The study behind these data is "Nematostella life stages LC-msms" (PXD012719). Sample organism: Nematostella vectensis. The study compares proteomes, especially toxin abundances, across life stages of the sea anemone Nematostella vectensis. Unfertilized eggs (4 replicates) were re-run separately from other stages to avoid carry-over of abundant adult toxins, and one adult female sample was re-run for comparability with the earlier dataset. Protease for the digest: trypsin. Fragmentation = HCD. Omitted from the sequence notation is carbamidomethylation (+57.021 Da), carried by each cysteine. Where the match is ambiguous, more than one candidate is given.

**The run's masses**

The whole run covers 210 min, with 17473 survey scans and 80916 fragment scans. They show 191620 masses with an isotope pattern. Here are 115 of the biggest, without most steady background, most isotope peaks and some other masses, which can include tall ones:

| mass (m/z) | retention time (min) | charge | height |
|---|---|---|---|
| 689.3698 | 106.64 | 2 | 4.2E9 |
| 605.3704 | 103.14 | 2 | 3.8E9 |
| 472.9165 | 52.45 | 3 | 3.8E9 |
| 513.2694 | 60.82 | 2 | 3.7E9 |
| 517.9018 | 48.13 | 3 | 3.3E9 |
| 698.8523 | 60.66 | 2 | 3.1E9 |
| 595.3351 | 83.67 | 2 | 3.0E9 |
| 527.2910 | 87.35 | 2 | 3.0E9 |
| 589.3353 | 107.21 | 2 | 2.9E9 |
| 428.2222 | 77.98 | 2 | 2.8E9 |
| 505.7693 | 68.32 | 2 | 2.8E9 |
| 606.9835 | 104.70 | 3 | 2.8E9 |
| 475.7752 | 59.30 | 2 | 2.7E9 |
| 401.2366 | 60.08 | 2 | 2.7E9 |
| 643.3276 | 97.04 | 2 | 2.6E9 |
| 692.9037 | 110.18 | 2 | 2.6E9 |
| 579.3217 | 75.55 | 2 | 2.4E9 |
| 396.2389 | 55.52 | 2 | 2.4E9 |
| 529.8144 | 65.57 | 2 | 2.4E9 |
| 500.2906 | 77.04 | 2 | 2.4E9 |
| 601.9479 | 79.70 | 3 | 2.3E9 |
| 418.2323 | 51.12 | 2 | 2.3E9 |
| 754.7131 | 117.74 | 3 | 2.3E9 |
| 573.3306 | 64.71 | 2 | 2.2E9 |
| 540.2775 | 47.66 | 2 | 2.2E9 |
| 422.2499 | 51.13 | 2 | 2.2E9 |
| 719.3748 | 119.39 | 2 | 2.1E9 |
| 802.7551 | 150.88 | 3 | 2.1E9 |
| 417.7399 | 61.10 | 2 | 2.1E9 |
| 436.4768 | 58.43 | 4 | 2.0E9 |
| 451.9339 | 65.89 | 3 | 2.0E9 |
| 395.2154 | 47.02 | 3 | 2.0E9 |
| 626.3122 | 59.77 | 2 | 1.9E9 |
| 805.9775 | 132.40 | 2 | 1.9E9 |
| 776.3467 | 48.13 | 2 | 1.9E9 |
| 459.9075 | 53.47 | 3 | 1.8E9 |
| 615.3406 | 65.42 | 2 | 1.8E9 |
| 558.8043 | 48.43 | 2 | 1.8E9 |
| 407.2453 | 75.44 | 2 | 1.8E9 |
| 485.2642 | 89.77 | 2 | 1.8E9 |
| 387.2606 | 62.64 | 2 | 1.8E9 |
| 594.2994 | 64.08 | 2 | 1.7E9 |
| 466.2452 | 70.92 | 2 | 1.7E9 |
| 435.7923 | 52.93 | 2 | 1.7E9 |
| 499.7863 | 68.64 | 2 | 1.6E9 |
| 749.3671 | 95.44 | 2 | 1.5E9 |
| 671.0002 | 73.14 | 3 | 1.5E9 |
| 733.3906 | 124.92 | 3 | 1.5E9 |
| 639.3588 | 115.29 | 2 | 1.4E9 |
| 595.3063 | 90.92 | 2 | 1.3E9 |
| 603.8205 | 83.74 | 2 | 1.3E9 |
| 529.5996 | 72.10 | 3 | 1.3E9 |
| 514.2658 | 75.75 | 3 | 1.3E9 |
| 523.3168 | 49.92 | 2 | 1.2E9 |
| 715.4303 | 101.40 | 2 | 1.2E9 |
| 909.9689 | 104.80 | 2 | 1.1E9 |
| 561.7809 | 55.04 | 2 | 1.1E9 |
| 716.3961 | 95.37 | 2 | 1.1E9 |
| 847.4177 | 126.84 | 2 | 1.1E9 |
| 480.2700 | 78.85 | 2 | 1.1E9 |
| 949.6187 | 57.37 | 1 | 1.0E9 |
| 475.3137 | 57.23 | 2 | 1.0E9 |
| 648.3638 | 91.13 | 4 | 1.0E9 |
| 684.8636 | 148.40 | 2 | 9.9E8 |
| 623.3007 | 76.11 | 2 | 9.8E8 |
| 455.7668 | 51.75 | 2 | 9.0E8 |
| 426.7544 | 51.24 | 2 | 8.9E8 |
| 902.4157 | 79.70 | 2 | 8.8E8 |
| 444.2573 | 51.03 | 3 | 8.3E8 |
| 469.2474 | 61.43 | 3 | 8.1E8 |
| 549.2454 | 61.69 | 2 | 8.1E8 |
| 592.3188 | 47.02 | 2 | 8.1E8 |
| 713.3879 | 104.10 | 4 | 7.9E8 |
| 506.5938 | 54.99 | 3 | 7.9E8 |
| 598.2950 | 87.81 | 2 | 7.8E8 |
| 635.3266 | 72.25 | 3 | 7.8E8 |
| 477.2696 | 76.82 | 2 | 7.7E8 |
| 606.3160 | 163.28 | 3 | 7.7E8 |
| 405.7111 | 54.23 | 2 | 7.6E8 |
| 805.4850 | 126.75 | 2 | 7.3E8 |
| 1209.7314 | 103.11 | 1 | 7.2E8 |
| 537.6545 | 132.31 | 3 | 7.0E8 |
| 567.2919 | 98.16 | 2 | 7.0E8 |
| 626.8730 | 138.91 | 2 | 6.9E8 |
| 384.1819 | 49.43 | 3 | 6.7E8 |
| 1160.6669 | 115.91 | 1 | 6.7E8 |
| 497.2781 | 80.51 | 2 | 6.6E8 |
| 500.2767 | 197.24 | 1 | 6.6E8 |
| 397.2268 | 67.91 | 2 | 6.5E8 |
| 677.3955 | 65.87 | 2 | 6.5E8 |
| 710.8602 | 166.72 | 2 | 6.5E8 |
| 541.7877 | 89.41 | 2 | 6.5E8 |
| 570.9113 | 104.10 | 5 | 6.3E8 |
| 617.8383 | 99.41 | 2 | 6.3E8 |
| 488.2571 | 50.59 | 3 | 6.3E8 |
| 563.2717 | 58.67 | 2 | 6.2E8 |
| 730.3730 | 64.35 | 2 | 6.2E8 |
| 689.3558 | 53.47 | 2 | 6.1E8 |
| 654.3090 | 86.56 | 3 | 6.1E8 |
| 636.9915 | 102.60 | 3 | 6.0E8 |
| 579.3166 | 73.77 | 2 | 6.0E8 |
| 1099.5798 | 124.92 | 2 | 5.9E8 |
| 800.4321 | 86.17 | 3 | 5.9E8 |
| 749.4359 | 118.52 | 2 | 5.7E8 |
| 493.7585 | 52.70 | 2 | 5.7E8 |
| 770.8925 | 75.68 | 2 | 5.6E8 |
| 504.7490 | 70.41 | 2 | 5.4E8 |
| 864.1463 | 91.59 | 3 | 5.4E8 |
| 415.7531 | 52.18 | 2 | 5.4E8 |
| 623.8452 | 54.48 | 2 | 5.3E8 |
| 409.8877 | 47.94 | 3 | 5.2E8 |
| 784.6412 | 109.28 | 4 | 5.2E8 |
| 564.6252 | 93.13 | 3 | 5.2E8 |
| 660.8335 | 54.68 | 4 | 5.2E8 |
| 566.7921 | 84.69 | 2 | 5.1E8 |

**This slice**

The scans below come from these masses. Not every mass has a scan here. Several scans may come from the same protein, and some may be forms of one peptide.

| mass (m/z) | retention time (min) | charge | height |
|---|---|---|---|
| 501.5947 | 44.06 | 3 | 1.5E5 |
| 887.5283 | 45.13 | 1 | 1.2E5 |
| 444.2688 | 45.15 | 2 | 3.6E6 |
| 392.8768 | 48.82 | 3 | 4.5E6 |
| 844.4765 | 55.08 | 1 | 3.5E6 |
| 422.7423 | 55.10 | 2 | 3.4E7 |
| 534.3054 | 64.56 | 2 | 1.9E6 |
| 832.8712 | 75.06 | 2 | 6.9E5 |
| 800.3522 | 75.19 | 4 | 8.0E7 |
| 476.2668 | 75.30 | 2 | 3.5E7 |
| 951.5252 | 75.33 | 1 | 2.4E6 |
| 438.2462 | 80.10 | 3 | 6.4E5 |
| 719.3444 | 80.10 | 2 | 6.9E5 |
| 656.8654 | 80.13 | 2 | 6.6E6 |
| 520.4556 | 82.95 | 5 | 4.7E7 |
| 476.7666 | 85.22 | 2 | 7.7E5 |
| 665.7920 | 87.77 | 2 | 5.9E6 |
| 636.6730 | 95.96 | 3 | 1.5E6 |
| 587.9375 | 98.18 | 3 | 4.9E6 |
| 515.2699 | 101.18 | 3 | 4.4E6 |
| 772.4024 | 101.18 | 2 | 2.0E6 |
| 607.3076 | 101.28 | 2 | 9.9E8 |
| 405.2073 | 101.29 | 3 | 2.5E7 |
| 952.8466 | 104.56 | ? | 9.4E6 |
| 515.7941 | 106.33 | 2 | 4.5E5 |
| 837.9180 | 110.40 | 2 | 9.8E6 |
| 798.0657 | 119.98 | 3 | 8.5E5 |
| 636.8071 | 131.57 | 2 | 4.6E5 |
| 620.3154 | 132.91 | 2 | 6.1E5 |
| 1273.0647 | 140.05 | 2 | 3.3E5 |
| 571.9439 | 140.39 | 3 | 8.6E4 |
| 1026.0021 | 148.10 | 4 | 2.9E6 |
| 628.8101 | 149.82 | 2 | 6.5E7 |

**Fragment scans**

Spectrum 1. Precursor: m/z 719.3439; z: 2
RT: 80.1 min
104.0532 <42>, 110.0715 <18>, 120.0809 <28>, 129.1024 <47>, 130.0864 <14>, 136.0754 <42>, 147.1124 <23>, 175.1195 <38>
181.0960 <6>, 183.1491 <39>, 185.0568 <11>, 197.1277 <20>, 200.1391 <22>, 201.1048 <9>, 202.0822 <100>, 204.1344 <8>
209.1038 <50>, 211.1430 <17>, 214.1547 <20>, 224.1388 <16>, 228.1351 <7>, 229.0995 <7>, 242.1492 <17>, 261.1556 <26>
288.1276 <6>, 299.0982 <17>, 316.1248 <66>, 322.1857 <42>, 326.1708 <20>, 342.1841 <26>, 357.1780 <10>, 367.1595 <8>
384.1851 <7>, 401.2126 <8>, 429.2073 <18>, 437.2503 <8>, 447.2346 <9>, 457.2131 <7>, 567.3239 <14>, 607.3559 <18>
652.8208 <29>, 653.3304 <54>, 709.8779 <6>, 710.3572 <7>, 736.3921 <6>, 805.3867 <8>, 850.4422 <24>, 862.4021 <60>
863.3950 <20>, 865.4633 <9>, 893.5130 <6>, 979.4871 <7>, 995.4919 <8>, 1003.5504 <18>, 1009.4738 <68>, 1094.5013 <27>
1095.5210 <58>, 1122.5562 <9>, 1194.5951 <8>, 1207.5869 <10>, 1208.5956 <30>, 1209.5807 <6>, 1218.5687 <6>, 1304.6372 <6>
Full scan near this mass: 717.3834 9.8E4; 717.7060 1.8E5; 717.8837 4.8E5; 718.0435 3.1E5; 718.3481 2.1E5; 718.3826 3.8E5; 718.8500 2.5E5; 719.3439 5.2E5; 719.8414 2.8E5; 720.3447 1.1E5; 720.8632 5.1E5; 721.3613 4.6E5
Match: SNNLFGTEQWNK
Posterior probability: 99%
Explained peaks: 147.1124: y(1); 261.1556: y(2); 447.2346: y(3); 805.3867: y(6); 862.4021: y(7); 1009.4738: y(8); 1122.5562: y(9); 202.0822: b(2); 316.1248: b(3); 429.2073: b(4); 863.3950: b(8); 129.1024: y(1)-H2O; 130.0864: y(1)-NH3; 185.0568: b(2)-NH3; 299.0982: b(3)-NH3; 288.1276: a(3); 401.2126: a(4); 120.0809: imm. F

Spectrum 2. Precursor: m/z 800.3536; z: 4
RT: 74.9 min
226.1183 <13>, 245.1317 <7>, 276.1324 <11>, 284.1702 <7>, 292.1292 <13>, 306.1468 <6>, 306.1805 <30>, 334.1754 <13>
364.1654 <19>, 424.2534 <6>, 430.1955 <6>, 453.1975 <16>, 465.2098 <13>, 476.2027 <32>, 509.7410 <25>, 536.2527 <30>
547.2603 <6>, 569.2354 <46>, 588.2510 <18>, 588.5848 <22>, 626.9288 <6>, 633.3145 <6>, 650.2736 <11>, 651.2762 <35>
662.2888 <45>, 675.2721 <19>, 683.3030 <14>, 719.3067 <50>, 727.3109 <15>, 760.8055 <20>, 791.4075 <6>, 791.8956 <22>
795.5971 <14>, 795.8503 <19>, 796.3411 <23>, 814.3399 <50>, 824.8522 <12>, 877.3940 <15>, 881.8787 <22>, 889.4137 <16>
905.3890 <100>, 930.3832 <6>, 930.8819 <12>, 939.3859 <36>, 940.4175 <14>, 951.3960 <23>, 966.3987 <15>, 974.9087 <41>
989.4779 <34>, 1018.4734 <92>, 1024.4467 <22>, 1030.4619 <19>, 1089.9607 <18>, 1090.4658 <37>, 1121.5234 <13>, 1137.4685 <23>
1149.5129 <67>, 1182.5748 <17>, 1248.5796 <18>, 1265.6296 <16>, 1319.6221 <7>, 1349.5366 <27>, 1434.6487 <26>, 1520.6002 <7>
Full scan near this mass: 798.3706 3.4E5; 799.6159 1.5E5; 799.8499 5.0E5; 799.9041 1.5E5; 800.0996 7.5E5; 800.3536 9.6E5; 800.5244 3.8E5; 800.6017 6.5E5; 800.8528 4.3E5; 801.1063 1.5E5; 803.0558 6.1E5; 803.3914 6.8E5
Match: FPEATTEELLQNNDDCAICWDNMGKAR
Posterior probability: 60%
Close rivals: another sequence or form (confidence 40%)
Explained peaks: 245.1317: b(2); 905.3890: b(8); 1018.4734: b(9); 877.3940: a(8); 795.8503: precursor-H2O++++

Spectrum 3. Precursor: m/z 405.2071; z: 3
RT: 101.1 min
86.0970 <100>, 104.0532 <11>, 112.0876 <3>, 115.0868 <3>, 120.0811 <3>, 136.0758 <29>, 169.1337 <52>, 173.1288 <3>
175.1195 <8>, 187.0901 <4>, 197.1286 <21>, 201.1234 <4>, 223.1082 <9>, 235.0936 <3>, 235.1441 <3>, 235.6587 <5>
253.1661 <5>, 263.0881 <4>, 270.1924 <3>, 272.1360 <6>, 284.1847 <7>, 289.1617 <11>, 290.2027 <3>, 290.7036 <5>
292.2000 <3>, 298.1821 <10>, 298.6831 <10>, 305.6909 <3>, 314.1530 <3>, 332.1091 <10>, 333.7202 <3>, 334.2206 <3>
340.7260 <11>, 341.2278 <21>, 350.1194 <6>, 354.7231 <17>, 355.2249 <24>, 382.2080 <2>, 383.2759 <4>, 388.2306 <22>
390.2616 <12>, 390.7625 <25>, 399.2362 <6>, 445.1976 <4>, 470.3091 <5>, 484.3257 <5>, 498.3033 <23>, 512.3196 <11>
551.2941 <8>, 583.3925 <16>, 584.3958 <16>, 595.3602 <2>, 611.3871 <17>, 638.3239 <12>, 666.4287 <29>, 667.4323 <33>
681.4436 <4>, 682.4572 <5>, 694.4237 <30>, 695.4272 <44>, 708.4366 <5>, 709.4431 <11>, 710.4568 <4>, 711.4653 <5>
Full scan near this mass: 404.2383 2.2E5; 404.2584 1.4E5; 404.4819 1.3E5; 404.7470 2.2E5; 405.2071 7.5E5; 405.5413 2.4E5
Match: MMSLLSYVNR
Posterior probability: 99%
Explained peaks: 175.1195: y(1); 289.1617: y(2); 388.2306: y(3); 551.2941: y(4); 638.3239: y(5); 263.0881: b(2); 350.1194: b(3); 272.1360: y(2)-NH3; 332.1091: b(3)-H2O; 445.1976: b(4)-H2O; 235.0936: a(2); 86.0970: imm. L/I; 104.0532: imm. M; 112.0876: imm. R-NH3; 136.0758: imm. Y

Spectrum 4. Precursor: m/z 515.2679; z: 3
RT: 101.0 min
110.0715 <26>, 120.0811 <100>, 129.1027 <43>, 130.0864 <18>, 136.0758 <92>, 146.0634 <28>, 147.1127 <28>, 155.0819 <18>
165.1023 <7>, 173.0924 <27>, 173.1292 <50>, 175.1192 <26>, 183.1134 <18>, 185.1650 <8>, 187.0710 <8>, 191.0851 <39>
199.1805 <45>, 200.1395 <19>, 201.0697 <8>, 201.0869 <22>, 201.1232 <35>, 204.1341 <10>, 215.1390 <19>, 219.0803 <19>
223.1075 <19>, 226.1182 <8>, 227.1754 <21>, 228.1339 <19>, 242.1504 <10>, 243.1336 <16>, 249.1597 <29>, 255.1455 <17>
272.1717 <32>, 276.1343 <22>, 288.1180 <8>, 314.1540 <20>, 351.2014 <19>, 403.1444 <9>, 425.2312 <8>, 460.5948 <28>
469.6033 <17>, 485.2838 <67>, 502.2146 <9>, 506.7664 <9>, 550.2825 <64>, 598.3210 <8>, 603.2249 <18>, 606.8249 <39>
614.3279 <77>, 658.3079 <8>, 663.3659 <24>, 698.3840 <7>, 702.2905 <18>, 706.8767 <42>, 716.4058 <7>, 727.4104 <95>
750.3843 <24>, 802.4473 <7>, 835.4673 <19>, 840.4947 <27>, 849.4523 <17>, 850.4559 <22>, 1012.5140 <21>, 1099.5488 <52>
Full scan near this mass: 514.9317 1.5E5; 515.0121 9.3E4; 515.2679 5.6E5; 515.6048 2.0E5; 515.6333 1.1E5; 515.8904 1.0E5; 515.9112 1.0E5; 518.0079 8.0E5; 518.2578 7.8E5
Match: MSLLSYVNREFGK
Posterior probability: 99%
Explained peaks: 147.1127: y(1); 204.1341: y(2); 351.2014: y(3); 750.3843: y(6); 849.4523: y(7); 425.2312: y(7)++; 1012.5140: y(8); 506.7664: y(8)++; 1099.5488: y(9); 550.2825: y(9)++; 606.8249: y(10)++; 663.3659: y(11)++; 706.8767: y(12)++; 219.0803: b(2); 129.1027: y(1)-H2O; 130.0864: y(1)-NH3; 201.0697: b(2)-H2O; 314.1540: b(3)-H2O; 191.0851: a(2); 120.0811: imm. F; 136.0758: imm. Y

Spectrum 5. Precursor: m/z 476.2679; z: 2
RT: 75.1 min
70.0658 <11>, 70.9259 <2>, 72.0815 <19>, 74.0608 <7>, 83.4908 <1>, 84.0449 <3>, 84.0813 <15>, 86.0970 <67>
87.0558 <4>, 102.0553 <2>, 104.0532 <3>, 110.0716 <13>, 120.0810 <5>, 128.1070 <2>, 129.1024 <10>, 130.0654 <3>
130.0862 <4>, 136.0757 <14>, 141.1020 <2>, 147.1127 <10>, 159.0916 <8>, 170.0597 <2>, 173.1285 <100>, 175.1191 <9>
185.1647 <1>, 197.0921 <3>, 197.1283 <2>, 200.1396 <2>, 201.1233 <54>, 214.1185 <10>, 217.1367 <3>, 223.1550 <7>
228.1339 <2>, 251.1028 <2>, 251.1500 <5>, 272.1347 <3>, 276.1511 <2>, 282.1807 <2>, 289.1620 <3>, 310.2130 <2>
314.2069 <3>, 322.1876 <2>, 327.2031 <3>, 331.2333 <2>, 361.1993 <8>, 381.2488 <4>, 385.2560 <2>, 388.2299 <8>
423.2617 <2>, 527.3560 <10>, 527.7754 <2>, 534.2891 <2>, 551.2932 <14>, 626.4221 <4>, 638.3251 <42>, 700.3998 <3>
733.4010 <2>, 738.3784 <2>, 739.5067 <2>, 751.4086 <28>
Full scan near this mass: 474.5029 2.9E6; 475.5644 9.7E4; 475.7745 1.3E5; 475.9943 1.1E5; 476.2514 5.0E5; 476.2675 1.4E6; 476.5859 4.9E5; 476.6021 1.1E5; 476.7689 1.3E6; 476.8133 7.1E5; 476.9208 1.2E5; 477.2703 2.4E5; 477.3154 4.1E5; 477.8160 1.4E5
Relative to scan 3, the neutral mass is about 262.08 Da lighter. Shared peaks include that scan's y(1), y(2), y(3), y(4) and y(5).
Match: SLLSYVNR
Posterior probability: 99%
Explained peaks: 175.1191: y(1); 289.1620: y(2); 388.2299: y(3); 551.2932: y(4); 276.1511: y(4)++; 638.3251: y(5); 751.4086: y(6); 201.1233: b(2); 314.2069: b(3); 272.1347: y(2)-NH3; 733.4010: y(6)-H2O; 173.1285: a(2); 214.1185: VN internal; 251.1028: SY internal; 72.0815: imm. V; 86.0970: imm. L/I; 87.0558: imm. N; 136.0757: imm. Y

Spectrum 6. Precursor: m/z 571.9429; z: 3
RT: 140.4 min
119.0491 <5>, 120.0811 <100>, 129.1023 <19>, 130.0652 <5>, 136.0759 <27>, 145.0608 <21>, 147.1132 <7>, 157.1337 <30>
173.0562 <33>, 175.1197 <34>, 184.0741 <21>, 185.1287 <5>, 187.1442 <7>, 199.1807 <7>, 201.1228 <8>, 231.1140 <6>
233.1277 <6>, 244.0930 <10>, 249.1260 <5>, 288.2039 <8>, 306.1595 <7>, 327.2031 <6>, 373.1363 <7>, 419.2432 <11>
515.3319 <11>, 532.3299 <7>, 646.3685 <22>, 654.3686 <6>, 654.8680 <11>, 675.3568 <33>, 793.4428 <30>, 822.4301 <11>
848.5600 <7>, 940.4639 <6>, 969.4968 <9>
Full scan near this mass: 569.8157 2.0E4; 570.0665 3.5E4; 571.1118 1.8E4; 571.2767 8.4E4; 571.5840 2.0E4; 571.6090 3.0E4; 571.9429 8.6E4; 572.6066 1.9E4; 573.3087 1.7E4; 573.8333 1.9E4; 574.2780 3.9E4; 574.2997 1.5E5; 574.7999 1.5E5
Match: DQEWTPYFNLLMR at M+1
Posterior probability: 99%
Explained peaks: 175.1197: y(1); 306.1595: y(2); 419.2432: y(3); 532.3299: y(4); 646.3685: y(5); 793.4428: y(6); 244.0930: b(2); 373.1363: b(3); 120.0811: imm. F; 136.0759: imm. Y

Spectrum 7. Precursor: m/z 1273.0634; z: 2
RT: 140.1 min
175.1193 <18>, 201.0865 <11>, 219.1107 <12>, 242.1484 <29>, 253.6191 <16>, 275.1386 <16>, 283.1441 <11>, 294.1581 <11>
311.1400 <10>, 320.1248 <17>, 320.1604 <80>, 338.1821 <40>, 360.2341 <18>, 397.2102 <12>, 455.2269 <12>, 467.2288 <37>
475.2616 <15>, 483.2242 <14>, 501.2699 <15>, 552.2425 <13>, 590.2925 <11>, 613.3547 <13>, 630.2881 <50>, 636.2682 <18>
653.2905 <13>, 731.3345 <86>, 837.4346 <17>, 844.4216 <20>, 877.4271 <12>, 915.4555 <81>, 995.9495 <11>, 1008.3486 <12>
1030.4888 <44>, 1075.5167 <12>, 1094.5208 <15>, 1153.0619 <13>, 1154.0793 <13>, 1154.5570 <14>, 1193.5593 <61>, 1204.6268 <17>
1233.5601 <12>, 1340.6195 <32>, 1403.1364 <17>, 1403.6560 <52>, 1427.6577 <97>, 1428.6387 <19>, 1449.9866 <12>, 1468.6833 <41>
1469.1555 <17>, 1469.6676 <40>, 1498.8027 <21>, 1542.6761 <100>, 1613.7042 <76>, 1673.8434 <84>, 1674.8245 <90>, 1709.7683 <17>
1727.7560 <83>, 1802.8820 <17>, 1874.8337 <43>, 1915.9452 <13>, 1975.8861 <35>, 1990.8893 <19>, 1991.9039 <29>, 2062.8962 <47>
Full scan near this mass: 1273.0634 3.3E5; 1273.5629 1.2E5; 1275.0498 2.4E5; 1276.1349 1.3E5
Match: TAFYSTFNADSFYDALTYEYR
Posterior probability: 99%
Explained peaks: 175.1193: y(1); 338.1821: y(2); 467.2288: y(3); 630.2881: y(4); 731.3345: y(5); 844.4216: y(6); 915.4555: y(7); 1030.4888: y(8); 1193.5593: y(9); 1340.6195: y(10); 1427.6577: y(11); 1542.6761: y(12); 1613.7042: y(13); 1727.7560: y(14); 1874.8337: y(15); 1975.8861: y(16); 2062.8962: y(17); 320.1604: b(3); 483.2242: b(4); 1709.7683: y(14)-H2O; 552.2425: b(5)-H2O; 653.2905: b(6)-H2O; 455.2269: a(4); 283.1441: FY-CO internal; 311.1400: FY internal

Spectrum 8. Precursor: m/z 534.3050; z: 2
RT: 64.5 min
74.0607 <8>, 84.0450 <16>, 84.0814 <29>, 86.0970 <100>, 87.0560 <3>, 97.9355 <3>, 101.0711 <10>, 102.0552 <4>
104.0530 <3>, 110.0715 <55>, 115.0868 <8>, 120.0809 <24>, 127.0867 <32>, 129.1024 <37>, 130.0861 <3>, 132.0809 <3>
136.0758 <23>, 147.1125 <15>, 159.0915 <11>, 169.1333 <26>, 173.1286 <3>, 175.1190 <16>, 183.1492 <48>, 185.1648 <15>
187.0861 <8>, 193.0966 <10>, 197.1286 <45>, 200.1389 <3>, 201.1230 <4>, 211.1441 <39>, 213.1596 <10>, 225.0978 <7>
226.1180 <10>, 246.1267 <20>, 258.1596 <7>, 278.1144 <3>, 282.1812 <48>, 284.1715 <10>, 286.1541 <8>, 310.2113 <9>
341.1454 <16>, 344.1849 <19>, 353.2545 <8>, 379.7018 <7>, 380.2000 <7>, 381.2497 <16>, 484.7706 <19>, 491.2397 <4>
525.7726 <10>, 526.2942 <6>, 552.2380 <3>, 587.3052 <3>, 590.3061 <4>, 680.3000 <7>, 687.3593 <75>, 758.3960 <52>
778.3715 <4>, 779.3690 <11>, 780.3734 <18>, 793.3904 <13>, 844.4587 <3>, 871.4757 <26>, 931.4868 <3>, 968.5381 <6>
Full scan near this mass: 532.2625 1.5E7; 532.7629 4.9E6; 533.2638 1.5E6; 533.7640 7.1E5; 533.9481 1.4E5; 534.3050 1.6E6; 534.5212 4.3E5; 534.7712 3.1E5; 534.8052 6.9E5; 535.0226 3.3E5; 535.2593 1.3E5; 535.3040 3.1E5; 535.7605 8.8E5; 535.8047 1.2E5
Match: VPIAPVANMR
Posterior probability: 99%
Explained peaks: 175.1190: y(1); 491.2397: y(4); 590.3061: y(5); 687.3593: y(6); 344.1849: y(6)++; 758.3960: y(7); 379.7018: y(7)++; 871.4757: y(8); 968.5381: y(9); 484.7706: y(9)++; 197.1286: b(2); 310.2113: b(3); 381.2497: b(4); 169.1333: a(2); 353.2545: a(4); 282.1812: PIA internal; 86.0970: imm. L/I; 87.0560: imm. N; 104.0530: imm. M

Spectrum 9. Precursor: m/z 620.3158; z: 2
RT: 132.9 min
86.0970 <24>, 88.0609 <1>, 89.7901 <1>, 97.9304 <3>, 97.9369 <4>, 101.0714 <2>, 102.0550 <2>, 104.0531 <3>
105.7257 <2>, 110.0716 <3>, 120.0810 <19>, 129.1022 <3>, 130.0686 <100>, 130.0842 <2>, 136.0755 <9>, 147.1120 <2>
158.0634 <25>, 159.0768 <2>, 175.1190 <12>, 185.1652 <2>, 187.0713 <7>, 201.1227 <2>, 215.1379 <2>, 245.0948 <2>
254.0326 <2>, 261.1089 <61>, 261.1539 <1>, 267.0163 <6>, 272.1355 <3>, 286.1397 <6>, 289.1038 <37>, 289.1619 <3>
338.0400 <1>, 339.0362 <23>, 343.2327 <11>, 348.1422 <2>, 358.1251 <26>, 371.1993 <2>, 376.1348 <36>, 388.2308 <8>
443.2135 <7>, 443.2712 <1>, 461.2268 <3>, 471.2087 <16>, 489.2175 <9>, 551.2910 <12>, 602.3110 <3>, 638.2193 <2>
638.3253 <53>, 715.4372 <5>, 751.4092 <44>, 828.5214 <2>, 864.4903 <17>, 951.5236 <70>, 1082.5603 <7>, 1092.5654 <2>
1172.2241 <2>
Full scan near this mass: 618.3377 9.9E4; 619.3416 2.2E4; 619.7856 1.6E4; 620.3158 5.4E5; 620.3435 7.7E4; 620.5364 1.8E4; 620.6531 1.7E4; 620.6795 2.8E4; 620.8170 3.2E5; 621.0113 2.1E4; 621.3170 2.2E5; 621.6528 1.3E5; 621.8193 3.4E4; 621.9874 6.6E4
Compared with scan 3, this peptide measures about 26.02 Da heavier. The peaks in common include that scan's y(1), y(2), y(3), y(4) and y(5). Moved by the same mass: scan 3's b(2) to 289.1038, b(3) to 376.1348.
Match: [Delta:H(2)C(2)]-MMSLLSYVNR
Posterior probability: 85%
Close rivals: another sequence or form (confidence 15%)
Explained peaks: 175.1190: y(1); 289.1619: y(2); 388.2308: y(3); 551.2910: y(4); 638.3253: y(5); 751.4092: y(6); 864.4903: y(7); 951.5236: y(8); 1082.5603: y(9); 158.0634: b(1); 289.1038: b(2); 376.1348: b(3); 489.2175: b(4); 602.3110: b(5); 272.1355: y(2)-NH3; 371.1993: y(3)-NH3; 358.1251: b(3)-H2O; 471.2087: b(4)-H2O; 130.0686: a(1); 261.1089: a(2); 348.1422: a(3); 461.2268: a(4); 201.1227: SL internal; 86.0970: imm. L/I; 104.0531: imm. M; 136.0755: imm. Y

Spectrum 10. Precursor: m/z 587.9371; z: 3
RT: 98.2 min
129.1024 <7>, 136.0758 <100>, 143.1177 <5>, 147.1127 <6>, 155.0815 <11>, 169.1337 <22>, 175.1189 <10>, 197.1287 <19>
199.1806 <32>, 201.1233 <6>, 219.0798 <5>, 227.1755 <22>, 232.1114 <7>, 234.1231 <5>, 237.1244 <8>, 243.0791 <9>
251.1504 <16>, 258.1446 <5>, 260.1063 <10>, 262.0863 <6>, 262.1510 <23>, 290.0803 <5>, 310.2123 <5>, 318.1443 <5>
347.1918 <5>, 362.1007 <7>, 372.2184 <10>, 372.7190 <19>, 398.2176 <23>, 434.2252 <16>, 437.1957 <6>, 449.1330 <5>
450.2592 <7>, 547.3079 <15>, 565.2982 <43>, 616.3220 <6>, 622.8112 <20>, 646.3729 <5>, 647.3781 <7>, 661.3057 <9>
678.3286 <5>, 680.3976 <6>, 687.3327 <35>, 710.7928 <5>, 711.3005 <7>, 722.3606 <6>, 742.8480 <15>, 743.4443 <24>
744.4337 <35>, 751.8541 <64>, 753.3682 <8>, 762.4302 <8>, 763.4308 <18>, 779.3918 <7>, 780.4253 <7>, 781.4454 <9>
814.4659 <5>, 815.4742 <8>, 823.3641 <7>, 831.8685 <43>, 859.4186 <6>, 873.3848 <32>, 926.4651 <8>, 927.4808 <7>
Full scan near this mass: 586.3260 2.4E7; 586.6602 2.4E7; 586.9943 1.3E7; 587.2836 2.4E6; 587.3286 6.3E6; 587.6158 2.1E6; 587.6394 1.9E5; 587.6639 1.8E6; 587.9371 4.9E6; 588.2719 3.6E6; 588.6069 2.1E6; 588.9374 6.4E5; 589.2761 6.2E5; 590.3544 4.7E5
Match: VCEEDSVFGFFNRR
Posterior probability: 90%
Explained peaks: 175.1189: y(1); 565.2982: y(9)++; 622.8112: y(10)++; 687.3327: y(11)++; 751.8541: y(12)++; 831.8685: y(13)++; 260.1063: b(2); 779.3918: y(6)-NH3; 926.4651: y(7)-NH3; 678.3286: y(11)-H2O++; 742.8480: y(12)-H2O++; 823.3641: y(13)-NH3++; 232.1114: a(2)

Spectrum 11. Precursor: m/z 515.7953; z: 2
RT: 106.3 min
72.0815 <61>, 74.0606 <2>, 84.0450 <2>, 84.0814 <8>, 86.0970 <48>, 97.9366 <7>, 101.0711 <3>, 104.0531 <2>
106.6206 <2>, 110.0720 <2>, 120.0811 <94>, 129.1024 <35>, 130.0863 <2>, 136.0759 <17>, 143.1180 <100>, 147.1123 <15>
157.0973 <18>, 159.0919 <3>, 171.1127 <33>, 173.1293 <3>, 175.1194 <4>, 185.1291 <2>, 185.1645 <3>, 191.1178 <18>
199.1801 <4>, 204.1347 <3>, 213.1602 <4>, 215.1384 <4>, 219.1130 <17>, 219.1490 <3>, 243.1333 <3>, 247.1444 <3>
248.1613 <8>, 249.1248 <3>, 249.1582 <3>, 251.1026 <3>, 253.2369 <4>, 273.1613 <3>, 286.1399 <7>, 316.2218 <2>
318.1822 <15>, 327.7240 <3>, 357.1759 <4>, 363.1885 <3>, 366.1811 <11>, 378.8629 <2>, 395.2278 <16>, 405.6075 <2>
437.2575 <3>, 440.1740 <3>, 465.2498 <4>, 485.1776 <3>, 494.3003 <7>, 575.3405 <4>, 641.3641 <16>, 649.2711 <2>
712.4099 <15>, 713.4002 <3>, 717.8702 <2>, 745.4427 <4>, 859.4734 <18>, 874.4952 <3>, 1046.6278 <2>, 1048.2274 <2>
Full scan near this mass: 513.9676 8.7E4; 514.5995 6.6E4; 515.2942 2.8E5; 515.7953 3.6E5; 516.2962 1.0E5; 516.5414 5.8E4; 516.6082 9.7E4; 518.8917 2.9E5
Match: AVFAFVFTK at M+1
Posterior probability: 99%
Explained peaks: 147.1123: y(1); 248.1613: y(2); 395.2278: y(3); 494.3003: y(4); 641.3641: y(5); 712.4099: y(6); 859.4734: y(7); 171.1127: b(2); 318.1822: b(3); 129.1024: y(1)-H2O; 130.0863: y(1)-NH3; 143.1180: a(2); 191.1178: FA-CO internal; 219.1130: FA internal; 219.1490: VF-CO internal; 247.1444: VF internal; 249.1248: FT internal; 366.1811: FAF internal; 465.2498: VFAF internal; 72.0815: imm. V; 74.0606: imm. T; 84.0814: imm. K-NH3; 120.0811: imm. F

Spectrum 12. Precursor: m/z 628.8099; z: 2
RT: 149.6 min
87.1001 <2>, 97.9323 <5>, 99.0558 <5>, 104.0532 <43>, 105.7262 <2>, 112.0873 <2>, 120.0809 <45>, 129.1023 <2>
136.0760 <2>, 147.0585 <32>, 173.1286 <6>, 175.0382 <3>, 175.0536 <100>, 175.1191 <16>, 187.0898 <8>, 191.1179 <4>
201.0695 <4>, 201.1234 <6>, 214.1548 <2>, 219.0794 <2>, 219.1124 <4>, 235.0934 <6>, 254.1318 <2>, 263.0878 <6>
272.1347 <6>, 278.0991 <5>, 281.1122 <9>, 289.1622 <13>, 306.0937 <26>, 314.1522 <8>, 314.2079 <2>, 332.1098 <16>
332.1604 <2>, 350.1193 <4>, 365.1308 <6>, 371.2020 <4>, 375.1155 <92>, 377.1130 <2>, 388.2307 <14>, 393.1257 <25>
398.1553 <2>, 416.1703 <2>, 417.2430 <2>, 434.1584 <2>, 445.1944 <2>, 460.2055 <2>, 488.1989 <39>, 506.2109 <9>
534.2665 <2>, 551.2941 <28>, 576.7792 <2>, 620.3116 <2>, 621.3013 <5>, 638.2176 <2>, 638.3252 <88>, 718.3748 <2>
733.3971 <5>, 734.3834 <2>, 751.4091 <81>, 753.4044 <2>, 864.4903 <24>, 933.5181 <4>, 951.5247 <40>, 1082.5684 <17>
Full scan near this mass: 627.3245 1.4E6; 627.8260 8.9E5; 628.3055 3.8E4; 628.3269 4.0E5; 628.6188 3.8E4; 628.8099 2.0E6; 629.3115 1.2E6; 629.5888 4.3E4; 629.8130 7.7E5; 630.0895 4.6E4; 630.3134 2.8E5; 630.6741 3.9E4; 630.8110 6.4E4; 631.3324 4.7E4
Compared with scan 3, this peptide measures about 43.01 Da heavier. Shared peaks include that scan's y(1), y(2), y(3), y(4) and y(5). Shifted by that mass: scan 3's b(2) to 306.0937, b(3) to 393.1257.
Match: [Carbamyl]-MMSLLSYVNR
Posterior probability: 90%
Explained peaks: 175.1191: y(1); 289.1622: y(2); 388.2307: y(3); 551.2941: y(4); 638.3252: y(5); 751.4091: y(6); 864.4903: y(7); 951.5247: y(8); 1082.5684: y(9); 175.0536: b(1); 306.0937: b(2); 393.1257: b(3); 506.2109: b(4); 272.1347: y(2)-NH3; 371.2020: y(3)-NH3; 534.2665: y(4)-NH3; 620.3116: y(5)-H2O; 621.3013: y(5)-NH3; 733.3971: y(6)-H2O; 734.3834: y(6)-NH3; 933.5181: y(8)-H2O; 375.1155: b(3)-H2O; 488.1989: b(4)-H2O; 147.0585: a(1); 278.0991: a(2); 365.1308: a(3); 173.1286: SL-CO internal; 201.0695: MS-H2O internal; 201.1234: SL internal; 219.0794: MS internal; 314.2079: SLL internal; 104.0532: imm. M; 112.0873: imm. R-NH3; 136.0760: imm. Y

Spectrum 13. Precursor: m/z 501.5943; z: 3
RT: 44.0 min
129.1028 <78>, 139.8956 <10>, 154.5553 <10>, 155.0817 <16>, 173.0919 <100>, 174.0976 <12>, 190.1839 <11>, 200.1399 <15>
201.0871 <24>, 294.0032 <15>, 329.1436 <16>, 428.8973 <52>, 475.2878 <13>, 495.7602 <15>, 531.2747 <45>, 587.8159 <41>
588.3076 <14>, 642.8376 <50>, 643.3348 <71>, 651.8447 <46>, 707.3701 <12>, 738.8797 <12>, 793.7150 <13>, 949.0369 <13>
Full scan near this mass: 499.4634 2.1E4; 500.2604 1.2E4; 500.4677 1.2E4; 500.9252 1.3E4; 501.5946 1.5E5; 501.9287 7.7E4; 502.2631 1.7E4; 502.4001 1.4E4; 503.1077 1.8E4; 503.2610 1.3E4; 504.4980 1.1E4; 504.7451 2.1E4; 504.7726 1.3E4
Match: AEQIAKEEEEKAK
Posterior probability: 90%
Explained peaks: 475.2878: y(4); 495.7602: y(8)++; 531.2747: y(9)++; 587.8159: y(10)++; 651.8447: y(11)++; 201.0871: b(2); 329.1436: b(3); 129.1028: y(1)-H2O; 200.1399: y(2)-H2O; 642.8376: y(11)-H2O++; 643.3348: y(11)-NH3++; 173.0919: a(2); 174.0976: a(2) isotope

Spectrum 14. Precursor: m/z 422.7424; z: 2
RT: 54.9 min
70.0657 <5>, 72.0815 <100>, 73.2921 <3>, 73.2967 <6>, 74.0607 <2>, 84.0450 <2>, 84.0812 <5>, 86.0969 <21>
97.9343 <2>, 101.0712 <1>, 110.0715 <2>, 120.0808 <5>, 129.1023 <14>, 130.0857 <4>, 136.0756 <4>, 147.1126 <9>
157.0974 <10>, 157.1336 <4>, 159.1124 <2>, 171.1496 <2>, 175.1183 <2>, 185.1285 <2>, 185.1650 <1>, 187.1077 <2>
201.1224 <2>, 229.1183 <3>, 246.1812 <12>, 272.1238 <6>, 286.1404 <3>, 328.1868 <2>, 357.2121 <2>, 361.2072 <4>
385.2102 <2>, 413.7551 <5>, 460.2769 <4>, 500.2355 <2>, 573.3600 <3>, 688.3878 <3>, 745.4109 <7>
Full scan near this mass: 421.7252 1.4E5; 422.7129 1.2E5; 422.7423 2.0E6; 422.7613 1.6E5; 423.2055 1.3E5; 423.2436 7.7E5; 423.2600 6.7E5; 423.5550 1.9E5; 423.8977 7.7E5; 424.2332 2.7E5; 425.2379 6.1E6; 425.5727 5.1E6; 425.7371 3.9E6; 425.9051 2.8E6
Match: VGDIVDVK
Posterior probability: 99%
Explained peaks: 147.1126: y(1); 246.1812: y(2); 361.2072: y(3); 460.2769: y(4); 573.3600: y(5); 688.3878: y(6); 745.4109: y(7); 157.0974: b(2); 272.1238: b(3); 385.2102: b(4); 130.0857: y(1)-NH3; 129.1023: a(2); 357.2121: a(4); 201.1224: DI-CO internal; 229.1183: DI internal; 286.1404: GDI internal; 328.1868: DIV internal; 72.0815: imm. V; 84.0812: imm. K-NH3; 86.0969: imm. L/I

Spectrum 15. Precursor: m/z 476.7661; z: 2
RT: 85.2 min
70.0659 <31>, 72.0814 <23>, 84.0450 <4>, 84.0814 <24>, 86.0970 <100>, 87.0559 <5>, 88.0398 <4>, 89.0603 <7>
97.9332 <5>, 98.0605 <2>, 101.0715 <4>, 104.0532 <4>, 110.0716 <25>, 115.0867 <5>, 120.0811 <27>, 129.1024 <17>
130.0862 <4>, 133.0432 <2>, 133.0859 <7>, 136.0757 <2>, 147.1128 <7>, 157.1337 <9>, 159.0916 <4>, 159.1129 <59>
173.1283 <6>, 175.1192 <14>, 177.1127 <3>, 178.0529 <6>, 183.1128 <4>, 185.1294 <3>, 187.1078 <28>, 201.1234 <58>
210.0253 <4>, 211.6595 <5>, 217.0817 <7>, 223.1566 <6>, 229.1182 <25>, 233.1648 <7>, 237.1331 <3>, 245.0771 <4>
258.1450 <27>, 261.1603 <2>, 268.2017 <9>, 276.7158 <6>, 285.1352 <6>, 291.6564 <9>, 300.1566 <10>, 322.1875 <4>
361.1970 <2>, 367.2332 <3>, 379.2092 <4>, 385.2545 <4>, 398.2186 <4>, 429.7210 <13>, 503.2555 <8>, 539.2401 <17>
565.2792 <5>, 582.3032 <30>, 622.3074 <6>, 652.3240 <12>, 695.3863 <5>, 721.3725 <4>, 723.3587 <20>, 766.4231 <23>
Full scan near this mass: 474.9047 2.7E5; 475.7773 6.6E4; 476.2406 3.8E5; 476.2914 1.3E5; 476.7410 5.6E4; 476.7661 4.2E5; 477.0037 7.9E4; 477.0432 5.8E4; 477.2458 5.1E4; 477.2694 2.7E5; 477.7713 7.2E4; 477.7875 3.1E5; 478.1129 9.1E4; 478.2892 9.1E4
Match: SVALPYFR
Posterior probability: 98%
Explained peaks: 175.1192: y(1); 322.1875: y(2); 582.3032: y(4); 291.6564: y(4)++; 695.3863: y(5); 766.4231: y(6); 187.1078: b(2); 258.1450: b(3); 565.2792: y(4)-NH3; 159.1129: a(2); 157.1337: AL-CO internal; 185.1294: AL internal; 70.0659: imm. P; 72.0814: imm. V; 86.0970: imm. L/I; 120.0811: imm. F; 136.0757: imm. Y

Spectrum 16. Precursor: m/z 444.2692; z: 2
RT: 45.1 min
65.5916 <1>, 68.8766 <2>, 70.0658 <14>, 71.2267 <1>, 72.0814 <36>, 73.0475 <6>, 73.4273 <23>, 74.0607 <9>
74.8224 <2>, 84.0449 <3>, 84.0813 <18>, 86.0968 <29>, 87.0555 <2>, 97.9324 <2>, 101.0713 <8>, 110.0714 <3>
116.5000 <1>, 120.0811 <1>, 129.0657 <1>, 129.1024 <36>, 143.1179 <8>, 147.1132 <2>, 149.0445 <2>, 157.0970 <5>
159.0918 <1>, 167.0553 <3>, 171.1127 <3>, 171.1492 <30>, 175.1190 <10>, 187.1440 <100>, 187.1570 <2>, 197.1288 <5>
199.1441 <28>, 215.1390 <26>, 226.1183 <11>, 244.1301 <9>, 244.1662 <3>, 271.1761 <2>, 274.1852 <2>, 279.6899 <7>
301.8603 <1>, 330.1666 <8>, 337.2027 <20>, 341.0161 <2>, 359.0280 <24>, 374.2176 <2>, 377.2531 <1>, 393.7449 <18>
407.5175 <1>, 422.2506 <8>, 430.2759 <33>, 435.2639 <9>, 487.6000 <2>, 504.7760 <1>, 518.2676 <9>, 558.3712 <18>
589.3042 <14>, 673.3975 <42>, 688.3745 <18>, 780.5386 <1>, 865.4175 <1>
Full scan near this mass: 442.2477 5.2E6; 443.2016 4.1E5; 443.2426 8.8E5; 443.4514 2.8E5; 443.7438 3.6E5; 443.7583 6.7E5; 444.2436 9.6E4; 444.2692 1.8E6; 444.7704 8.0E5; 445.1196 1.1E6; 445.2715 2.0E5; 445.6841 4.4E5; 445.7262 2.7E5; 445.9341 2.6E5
Match: TLDKGVVR
Posterior probability: 99%
Explained peaks: 175.1190: y(1); 274.1852: y(2); 430.2759: y(4); 558.3712: y(5); 279.6899: y(5)++; 673.3975: y(6); 337.2027: y(6)++; 393.7449: y(7)++; 215.1390: b(2); 330.1666: b(3); 271.1761: y(5)-NH3++; 197.1288: b(2)-H2O; 74.0607: a(1); 187.1440: a(2); 435.2639: precursor-H2O++; 129.1024: GV-CO internal; 157.0970: GV internal; 171.1492: VV-CO internal; 199.1441: VV internal; 244.1301: DK internal; 72.0814: imm. V; 84.0813: imm. K-NH3; 86.0968: imm. L/I

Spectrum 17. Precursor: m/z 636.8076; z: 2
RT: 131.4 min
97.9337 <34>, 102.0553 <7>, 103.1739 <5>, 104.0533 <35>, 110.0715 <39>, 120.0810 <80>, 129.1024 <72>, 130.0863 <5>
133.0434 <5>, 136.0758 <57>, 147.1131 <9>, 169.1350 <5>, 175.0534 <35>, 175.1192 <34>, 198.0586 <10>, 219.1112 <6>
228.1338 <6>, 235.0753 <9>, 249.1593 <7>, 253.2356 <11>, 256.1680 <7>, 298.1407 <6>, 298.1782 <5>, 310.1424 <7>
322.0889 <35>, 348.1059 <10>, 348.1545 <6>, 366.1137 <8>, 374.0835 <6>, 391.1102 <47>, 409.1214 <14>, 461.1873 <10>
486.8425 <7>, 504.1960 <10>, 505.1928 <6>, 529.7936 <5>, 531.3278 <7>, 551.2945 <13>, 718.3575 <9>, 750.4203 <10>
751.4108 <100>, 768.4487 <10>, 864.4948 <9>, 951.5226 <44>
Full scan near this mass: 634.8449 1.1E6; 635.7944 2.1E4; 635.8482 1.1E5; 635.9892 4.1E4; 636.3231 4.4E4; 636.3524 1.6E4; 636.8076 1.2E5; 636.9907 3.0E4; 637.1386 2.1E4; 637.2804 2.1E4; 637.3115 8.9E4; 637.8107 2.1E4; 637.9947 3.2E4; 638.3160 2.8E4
Compared with scan 12, the neutral mass is about 16.00 Da heavier. Recurring here: scan 12's b(1), y(1), y(4), y(6), y(7) and y(8). Shifted by that mass: scan 12's b(2) to 322.0889, b(3) to 409.1214.
Match: [Carbamyl]-MM[Oxidation]SLLSYVNR
Posterior probability: 90%
Explained peaks: 175.1192: y(1); 551.2945: y(4); 751.4108: y(6); 864.4948: y(7); 951.5226: y(8); 175.0534: b(1); 322.0889: b(2); 409.1214: b(3); 391.1102: b(3)-H2O; 504.1960: b(4)-H2O; 235.0753: M[Oxidation]S internal; 104.0533: imm. M; 136.0758: imm. Y

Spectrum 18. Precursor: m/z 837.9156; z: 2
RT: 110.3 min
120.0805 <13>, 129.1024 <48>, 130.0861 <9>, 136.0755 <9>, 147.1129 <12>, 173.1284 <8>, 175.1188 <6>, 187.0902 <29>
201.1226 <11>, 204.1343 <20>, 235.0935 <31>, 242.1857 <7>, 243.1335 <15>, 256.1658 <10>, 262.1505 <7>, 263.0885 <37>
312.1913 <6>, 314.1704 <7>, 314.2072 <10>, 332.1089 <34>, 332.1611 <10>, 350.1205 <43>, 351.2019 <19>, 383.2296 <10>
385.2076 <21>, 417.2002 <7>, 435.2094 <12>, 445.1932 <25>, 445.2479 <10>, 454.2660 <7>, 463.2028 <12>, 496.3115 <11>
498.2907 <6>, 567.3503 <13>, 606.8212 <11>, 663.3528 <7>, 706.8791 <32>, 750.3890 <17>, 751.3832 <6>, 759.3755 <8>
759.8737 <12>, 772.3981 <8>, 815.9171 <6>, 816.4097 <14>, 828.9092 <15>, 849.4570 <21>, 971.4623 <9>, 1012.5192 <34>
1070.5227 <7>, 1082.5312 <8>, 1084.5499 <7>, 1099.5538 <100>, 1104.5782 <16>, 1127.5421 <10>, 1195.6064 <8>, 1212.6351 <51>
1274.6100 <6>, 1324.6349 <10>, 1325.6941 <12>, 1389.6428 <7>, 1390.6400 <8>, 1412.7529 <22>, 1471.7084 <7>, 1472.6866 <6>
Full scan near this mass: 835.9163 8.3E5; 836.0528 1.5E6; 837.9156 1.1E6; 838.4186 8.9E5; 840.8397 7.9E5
Relative to scan 4, the neutral mass is about 131.03 Da heavier. The peaks in common include that scan's y(2), y(3), y(6), y(7), y(8), y(9), y(10)++ and y(12)++. Shifted by that mass: scan 4's b(2) to 350.1205 (b(3) here).
Match: MMSLLSYVNREFGK
Posterior probability: 90%
Explained peaks: 147.1129: y(1); 204.1343: y(2); 351.2019: y(3); 750.3890: y(6); 849.4570: y(7); 1012.5192: y(8); 1099.5538: y(9); 1212.6351: y(10); 606.8212: y(10)++; 1412.7529: y(12); 706.8791: y(12)++; 772.3981: y(13)++; 263.0885: b(2); 350.1205: b(3); 463.2028: b(4); 1195.6064: b(10); 1324.6349: b(11); 1471.7084: b(12); 129.1024: y(1)-H2O; 130.0861: y(1)-NH3; 1082.5312: y(9)-NH3; 332.1089: b(3)-H2O; 445.1932: b(4)-H2O; 235.0935: a(2); 435.2094: a(4); 828.9092: precursor-H2O++; 173.1284: SL-CO internal; 201.1226: SL internal; 314.2072: SLL internal; 332.1611: MSL internal; 445.2479: MSLL internal; 120.0805: imm. F; 136.0755: imm. Y

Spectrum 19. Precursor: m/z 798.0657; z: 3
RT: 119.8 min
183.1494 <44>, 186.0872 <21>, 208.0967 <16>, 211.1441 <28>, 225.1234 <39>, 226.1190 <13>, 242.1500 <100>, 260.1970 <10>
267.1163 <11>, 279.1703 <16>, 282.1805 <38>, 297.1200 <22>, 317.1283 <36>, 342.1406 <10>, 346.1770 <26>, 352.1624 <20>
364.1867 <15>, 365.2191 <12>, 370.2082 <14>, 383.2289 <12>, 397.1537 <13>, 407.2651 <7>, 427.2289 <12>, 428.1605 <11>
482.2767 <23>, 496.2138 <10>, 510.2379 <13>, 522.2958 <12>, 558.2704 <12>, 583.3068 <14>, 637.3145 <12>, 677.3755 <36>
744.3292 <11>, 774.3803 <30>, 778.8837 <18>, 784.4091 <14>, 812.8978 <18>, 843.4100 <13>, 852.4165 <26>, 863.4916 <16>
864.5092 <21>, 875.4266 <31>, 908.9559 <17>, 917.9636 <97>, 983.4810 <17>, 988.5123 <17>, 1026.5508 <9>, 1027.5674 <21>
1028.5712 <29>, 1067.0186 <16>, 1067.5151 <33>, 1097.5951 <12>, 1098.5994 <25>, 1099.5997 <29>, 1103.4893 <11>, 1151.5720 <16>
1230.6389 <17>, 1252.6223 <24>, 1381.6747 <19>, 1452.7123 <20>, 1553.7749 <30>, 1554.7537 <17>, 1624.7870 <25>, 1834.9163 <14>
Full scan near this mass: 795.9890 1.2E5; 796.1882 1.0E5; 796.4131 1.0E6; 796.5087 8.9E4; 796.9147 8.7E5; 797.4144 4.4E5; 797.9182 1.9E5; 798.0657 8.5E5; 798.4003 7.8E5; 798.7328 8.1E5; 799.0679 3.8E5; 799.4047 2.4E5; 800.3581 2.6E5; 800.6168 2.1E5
Match: LQQGMPLATAETYLTHDDKFL
Posterior probability: 99%
Explained peaks: 279.1703: y(2); 407.2651: y(3); 522.2958: y(4); 637.3145: y(5); 774.3803: y(6); 875.4266: y(7); 988.5123: y(8); 1151.5720: y(9); 1252.6223: y(10); 1381.6747: y(11); 1452.7123: y(12); 1624.7870: y(14); 812.8978: y(14)++; 1834.9163: y(16); 917.9636: y(16)++; 983.4810: y(17)++; 242.1500: b(2); 370.2082: b(3); 427.2289: b(4); 558.2704: b(5); 908.9559: y(16)-H2O++; 1067.0186: y(19)-H2O++; 1067.5151: y(19)-NH3++; 225.1234: b(2)-NH3; 183.1494: PL-CO internal; 186.0872: QG internal; 211.1441: PL internal; 282.1805: PLA internal; 317.1283: QGM internal; 383.2289: PLAT internal; 496.2138: HDDK internal; 583.3068: PLATAE internal

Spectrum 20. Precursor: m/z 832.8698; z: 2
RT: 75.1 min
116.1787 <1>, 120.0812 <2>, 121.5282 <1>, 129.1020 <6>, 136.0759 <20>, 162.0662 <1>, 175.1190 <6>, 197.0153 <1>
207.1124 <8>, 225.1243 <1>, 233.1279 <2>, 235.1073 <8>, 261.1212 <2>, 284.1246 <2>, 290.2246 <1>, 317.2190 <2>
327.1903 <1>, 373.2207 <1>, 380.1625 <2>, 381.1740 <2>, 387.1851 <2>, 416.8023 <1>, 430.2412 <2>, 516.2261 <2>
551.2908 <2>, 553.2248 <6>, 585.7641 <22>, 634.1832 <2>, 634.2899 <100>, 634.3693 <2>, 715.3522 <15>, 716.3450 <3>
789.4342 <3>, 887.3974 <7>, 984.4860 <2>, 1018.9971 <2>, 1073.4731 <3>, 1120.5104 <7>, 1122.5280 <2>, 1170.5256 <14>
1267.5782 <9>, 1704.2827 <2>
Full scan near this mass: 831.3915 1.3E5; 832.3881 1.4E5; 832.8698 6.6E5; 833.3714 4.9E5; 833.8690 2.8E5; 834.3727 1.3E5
Match: SFYPPGEGDGPMGPTR
Posterior probability: 99%
Explained peaks: 175.1190: y(1); 373.2207: y(3); 430.2412: y(4); 715.3522: y(7); 887.3974: y(9); 1073.4731: y(11); 1170.5256: y(12); 585.7641: y(12)++; 1267.5782: y(13); 634.2899: y(13)++; 235.1073: b(2); 380.1625: b(3)-H2O; 207.1124: a(2); 233.1279: YP-CO internal; 261.1212: YP internal; 284.1246: PGE internal; 381.1740: PPGE internal; 553.2248: PPGEGD internal; 120.0812: imm. F; 136.0759: imm. Y

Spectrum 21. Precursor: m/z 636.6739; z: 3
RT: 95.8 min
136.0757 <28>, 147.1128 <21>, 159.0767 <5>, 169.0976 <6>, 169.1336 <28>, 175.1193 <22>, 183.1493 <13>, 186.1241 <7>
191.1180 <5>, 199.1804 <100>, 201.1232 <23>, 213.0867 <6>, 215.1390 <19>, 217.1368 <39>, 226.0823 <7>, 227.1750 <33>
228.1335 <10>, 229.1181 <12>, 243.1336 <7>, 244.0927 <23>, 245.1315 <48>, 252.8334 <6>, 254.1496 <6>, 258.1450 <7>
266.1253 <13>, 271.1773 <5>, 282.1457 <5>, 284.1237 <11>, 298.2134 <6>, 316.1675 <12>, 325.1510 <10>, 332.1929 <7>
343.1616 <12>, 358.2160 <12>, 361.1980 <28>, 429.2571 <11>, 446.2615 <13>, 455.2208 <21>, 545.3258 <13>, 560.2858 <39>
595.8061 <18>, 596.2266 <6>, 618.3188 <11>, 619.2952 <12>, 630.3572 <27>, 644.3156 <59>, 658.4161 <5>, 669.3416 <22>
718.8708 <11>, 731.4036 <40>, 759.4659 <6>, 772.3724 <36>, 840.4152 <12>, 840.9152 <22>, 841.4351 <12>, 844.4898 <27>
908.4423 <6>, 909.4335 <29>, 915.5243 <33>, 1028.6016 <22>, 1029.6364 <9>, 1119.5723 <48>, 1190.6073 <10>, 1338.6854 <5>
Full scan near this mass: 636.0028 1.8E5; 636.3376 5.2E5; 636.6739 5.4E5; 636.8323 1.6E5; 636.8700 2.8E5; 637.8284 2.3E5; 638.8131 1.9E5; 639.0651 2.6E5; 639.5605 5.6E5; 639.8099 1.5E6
Match: none found

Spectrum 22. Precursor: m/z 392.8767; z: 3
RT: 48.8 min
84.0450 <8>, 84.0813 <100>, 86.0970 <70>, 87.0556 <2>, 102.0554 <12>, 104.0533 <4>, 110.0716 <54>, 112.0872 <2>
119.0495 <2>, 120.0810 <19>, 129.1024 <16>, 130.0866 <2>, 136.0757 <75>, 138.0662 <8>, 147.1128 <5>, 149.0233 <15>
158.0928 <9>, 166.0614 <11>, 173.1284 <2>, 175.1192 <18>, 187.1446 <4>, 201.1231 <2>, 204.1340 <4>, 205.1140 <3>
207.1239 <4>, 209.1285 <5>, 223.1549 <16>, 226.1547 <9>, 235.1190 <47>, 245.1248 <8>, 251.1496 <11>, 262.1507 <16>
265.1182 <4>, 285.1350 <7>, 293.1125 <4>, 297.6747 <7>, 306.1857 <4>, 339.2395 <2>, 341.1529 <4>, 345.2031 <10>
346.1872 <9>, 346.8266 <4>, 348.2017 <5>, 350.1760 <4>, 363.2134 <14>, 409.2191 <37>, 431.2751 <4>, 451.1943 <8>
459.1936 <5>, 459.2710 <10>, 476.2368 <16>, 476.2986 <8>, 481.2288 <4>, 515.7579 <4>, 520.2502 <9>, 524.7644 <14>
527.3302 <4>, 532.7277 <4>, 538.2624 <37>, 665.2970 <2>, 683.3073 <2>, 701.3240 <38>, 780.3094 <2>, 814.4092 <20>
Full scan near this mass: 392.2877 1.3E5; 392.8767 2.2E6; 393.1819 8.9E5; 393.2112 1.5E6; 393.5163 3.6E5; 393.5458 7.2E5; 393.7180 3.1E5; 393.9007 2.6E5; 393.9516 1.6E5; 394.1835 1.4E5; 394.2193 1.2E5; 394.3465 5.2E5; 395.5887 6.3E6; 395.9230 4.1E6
Match: no reliable match

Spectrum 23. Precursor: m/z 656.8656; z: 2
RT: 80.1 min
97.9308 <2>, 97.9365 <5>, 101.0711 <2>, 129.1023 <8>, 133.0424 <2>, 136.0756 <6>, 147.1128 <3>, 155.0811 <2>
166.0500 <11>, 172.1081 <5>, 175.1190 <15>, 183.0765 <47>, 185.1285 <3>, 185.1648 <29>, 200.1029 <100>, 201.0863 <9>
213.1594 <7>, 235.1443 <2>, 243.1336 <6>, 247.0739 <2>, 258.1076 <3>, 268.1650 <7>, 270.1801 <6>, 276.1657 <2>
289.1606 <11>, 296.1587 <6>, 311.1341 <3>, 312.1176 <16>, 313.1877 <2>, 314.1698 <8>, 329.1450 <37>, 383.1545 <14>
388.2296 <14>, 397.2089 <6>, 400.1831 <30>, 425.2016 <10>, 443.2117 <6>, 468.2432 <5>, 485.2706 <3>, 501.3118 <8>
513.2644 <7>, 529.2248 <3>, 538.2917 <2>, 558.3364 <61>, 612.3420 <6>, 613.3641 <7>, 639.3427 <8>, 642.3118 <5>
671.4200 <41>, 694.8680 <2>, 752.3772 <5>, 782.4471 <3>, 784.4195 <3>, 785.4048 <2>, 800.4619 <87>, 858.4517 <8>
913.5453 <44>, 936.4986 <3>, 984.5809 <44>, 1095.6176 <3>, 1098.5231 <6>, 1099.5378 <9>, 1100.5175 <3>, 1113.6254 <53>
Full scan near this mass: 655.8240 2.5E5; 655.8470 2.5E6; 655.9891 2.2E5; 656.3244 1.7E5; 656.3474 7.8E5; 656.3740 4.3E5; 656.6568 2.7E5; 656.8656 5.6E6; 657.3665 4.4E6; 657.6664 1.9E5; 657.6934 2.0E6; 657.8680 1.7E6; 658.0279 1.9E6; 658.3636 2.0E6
Match: AQEAIEIGLVNR
Posterior probability: 99%
Explained peaks: 175.1190: y(1); 289.1606: y(2); 388.2296: y(3); 501.3118: y(4); 558.3364: y(5); 671.4200: y(6); 800.4619: y(7); 913.5453: y(8); 984.5809: y(9); 1113.6254: y(10); 200.1029: b(2); 329.1450: b(3); 400.1831: b(4); 513.2644: b(5); 642.3118: b(6); 782.4471: y(7)-H2O; 1095.6176: y(10)-H2O; 612.3420: y(11)-H2O++; 183.0765: b(2)-NH3; 311.1341: b(3)-H2O; 312.1176: b(3)-NH3; 383.1545: b(4)-NH3; 172.1081: a(2); 485.2706: a(5); 185.1285: AI internal; 185.1648: LV-CO internal; 201.0863: EA internal; 213.1594: LV internal; 243.1336: IE internal; 258.1076: QE internal; 270.1801: GLV internal; 296.1587: EAI-H2O internal; 314.1698: EAI internal; 443.2117: EAIE internal; 101.0711: imm. Q

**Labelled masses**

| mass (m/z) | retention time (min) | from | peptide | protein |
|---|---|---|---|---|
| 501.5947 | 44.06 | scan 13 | AEQIAKEEEEKAK | LSM1 |
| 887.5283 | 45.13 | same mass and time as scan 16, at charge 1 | TLDKGVVR | Uncharacterized protein (A7T9L7) |
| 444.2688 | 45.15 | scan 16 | TLDKGVVR | Uncharacterized protein (A7T9L7) |
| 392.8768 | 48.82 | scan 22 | not assigned | - |
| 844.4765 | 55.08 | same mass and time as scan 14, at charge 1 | VGDIVDVK | Large ribosomal subunit protein eL21 (A7SBD1) |
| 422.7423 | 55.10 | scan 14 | VGDIVDVK | Large ribosomal subunit protein eL21 (A7SBD1) |
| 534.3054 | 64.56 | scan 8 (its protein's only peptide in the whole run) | VPIAPVANMR | Class II aldolase/adducin N-terminal domain-containing protein (A7S0I0) (rests on one peptide) |
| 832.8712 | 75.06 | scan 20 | SFYPPGEGDGPMGPTR | Uncharacterized protein (A7SWZ6) |
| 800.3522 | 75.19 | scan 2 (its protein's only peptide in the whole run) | FPEATTEELLQNNDDCAICWDNMGKAR (uncertain) | RING-type E3 ubiquitin transferase (A7SP29), if the peptide is right (rests on one peptide) |
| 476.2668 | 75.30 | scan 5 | SLLSYVNR | Uncharacterized protein (A7T9L7) |
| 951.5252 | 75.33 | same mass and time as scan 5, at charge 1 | SLLSYVNR | Uncharacterized protein (A7T9L7) |
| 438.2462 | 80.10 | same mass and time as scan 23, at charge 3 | AQEAIEIGLVNR | Uncharacterized protein (A7SWZ6) |
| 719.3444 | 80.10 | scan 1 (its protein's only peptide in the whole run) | SNNLFGTEQWNK | Methyltransferase domain-containing protein (A7RJC9) (rests on one peptide) |
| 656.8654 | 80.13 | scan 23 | AQEAIEIGLVNR | Uncharacterized protein (A7SWZ6) |
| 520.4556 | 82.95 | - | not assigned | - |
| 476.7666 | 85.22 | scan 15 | SVALPYFR | Rubisco LSMT substrate-binding domain-containing protein (A7SND2) |
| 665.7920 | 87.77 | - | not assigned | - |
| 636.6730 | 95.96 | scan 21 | not assigned | - |
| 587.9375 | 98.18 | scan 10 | VCEEDSVFGFFNRR | Uncharacterized protein (A7SWZ6) |
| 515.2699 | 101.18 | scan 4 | MSLLSYVNREFGK | Uncharacterized protein (A7T9L7) |
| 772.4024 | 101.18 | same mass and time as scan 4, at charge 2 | MSLLSYVNREFGK | Uncharacterized protein (A7T9L7) |
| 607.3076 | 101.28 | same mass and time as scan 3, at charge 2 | MMSLLSYVNR | Uncharacterized protein (A7T9L7) |
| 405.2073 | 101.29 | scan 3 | MMSLLSYVNR | Uncharacterized protein (A7T9L7) |
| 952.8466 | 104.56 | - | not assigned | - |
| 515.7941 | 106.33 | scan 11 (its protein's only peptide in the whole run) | AVFAFVFTK at M+1 | Methyltransferase domain-containing protein (A7RJC9) (rests on one peptide) |
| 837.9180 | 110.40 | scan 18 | MMSLLSYVNREFGK | Uncharacterized protein (A7T9L7) |
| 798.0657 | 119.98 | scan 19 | LQQGMPLATAETYLTHDDKFL | LSM1 |
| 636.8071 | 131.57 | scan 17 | [Carbamyl]-MM[Oxidation]SLLSYVNR | Uncharacterized protein (A7T9L7) |
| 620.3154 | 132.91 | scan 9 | [Delta:H(2)C(2)]-MMSLLSYVNR | Uncharacterized protein (A7T9L7) |
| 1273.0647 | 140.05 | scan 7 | TAFYSTFNADSFYDALTYEYR | Uncharacterized protein (A7SWZ6) |
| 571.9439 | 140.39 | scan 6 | DQEWTPYFNLLMR at M+1 | Rubisco LSMT substrate-binding domain-containing protein (A7SND2) |
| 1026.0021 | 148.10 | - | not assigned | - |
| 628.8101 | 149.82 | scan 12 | [Carbamyl]-MMSLLSYVNR | Uncharacterized protein (A7T9L7) |

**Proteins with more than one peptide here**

- Scans 1 and 11: 2 peptides of Methyltransferase domain-containing protein (NEMVEDRAFT_v1g238725, A7RJC9). These scans cover residues 10-21 and 196-204 of its 671 residues.
- Scans 3, 4, 5, 9, 12, 16, 17 and 18: 5 peptides of Uncharacterized protein (NEMVEDRAFT_v1g224212, A7T9L7). These scans cover residues 126-147 of its 205 residues.
- Scans 6 and 15: 2 peptides of Rubisco LSMT substrate-binding domain-containing protein (NEMVEDRAFT_v1g246352, A7SND2). These scans cover residues 134-146 and 332-339 of its 463 residues.
- Scans 7, 10, 20 and 23: 4 peptides of Uncharacterized protein (NEMVEDRAFT_v1g175175, A7SWZ6). These scans cover residues 105-120, 150-163, 197-208 and 240-260 of its 291 residues.
- Scans 13 and 19: 2 peptides of U6 snRNA-associated Sm-like protein LSm1 (LSM1, A7RYM0). These scans cover residues 101-113 and 118-138 of its 138 residues.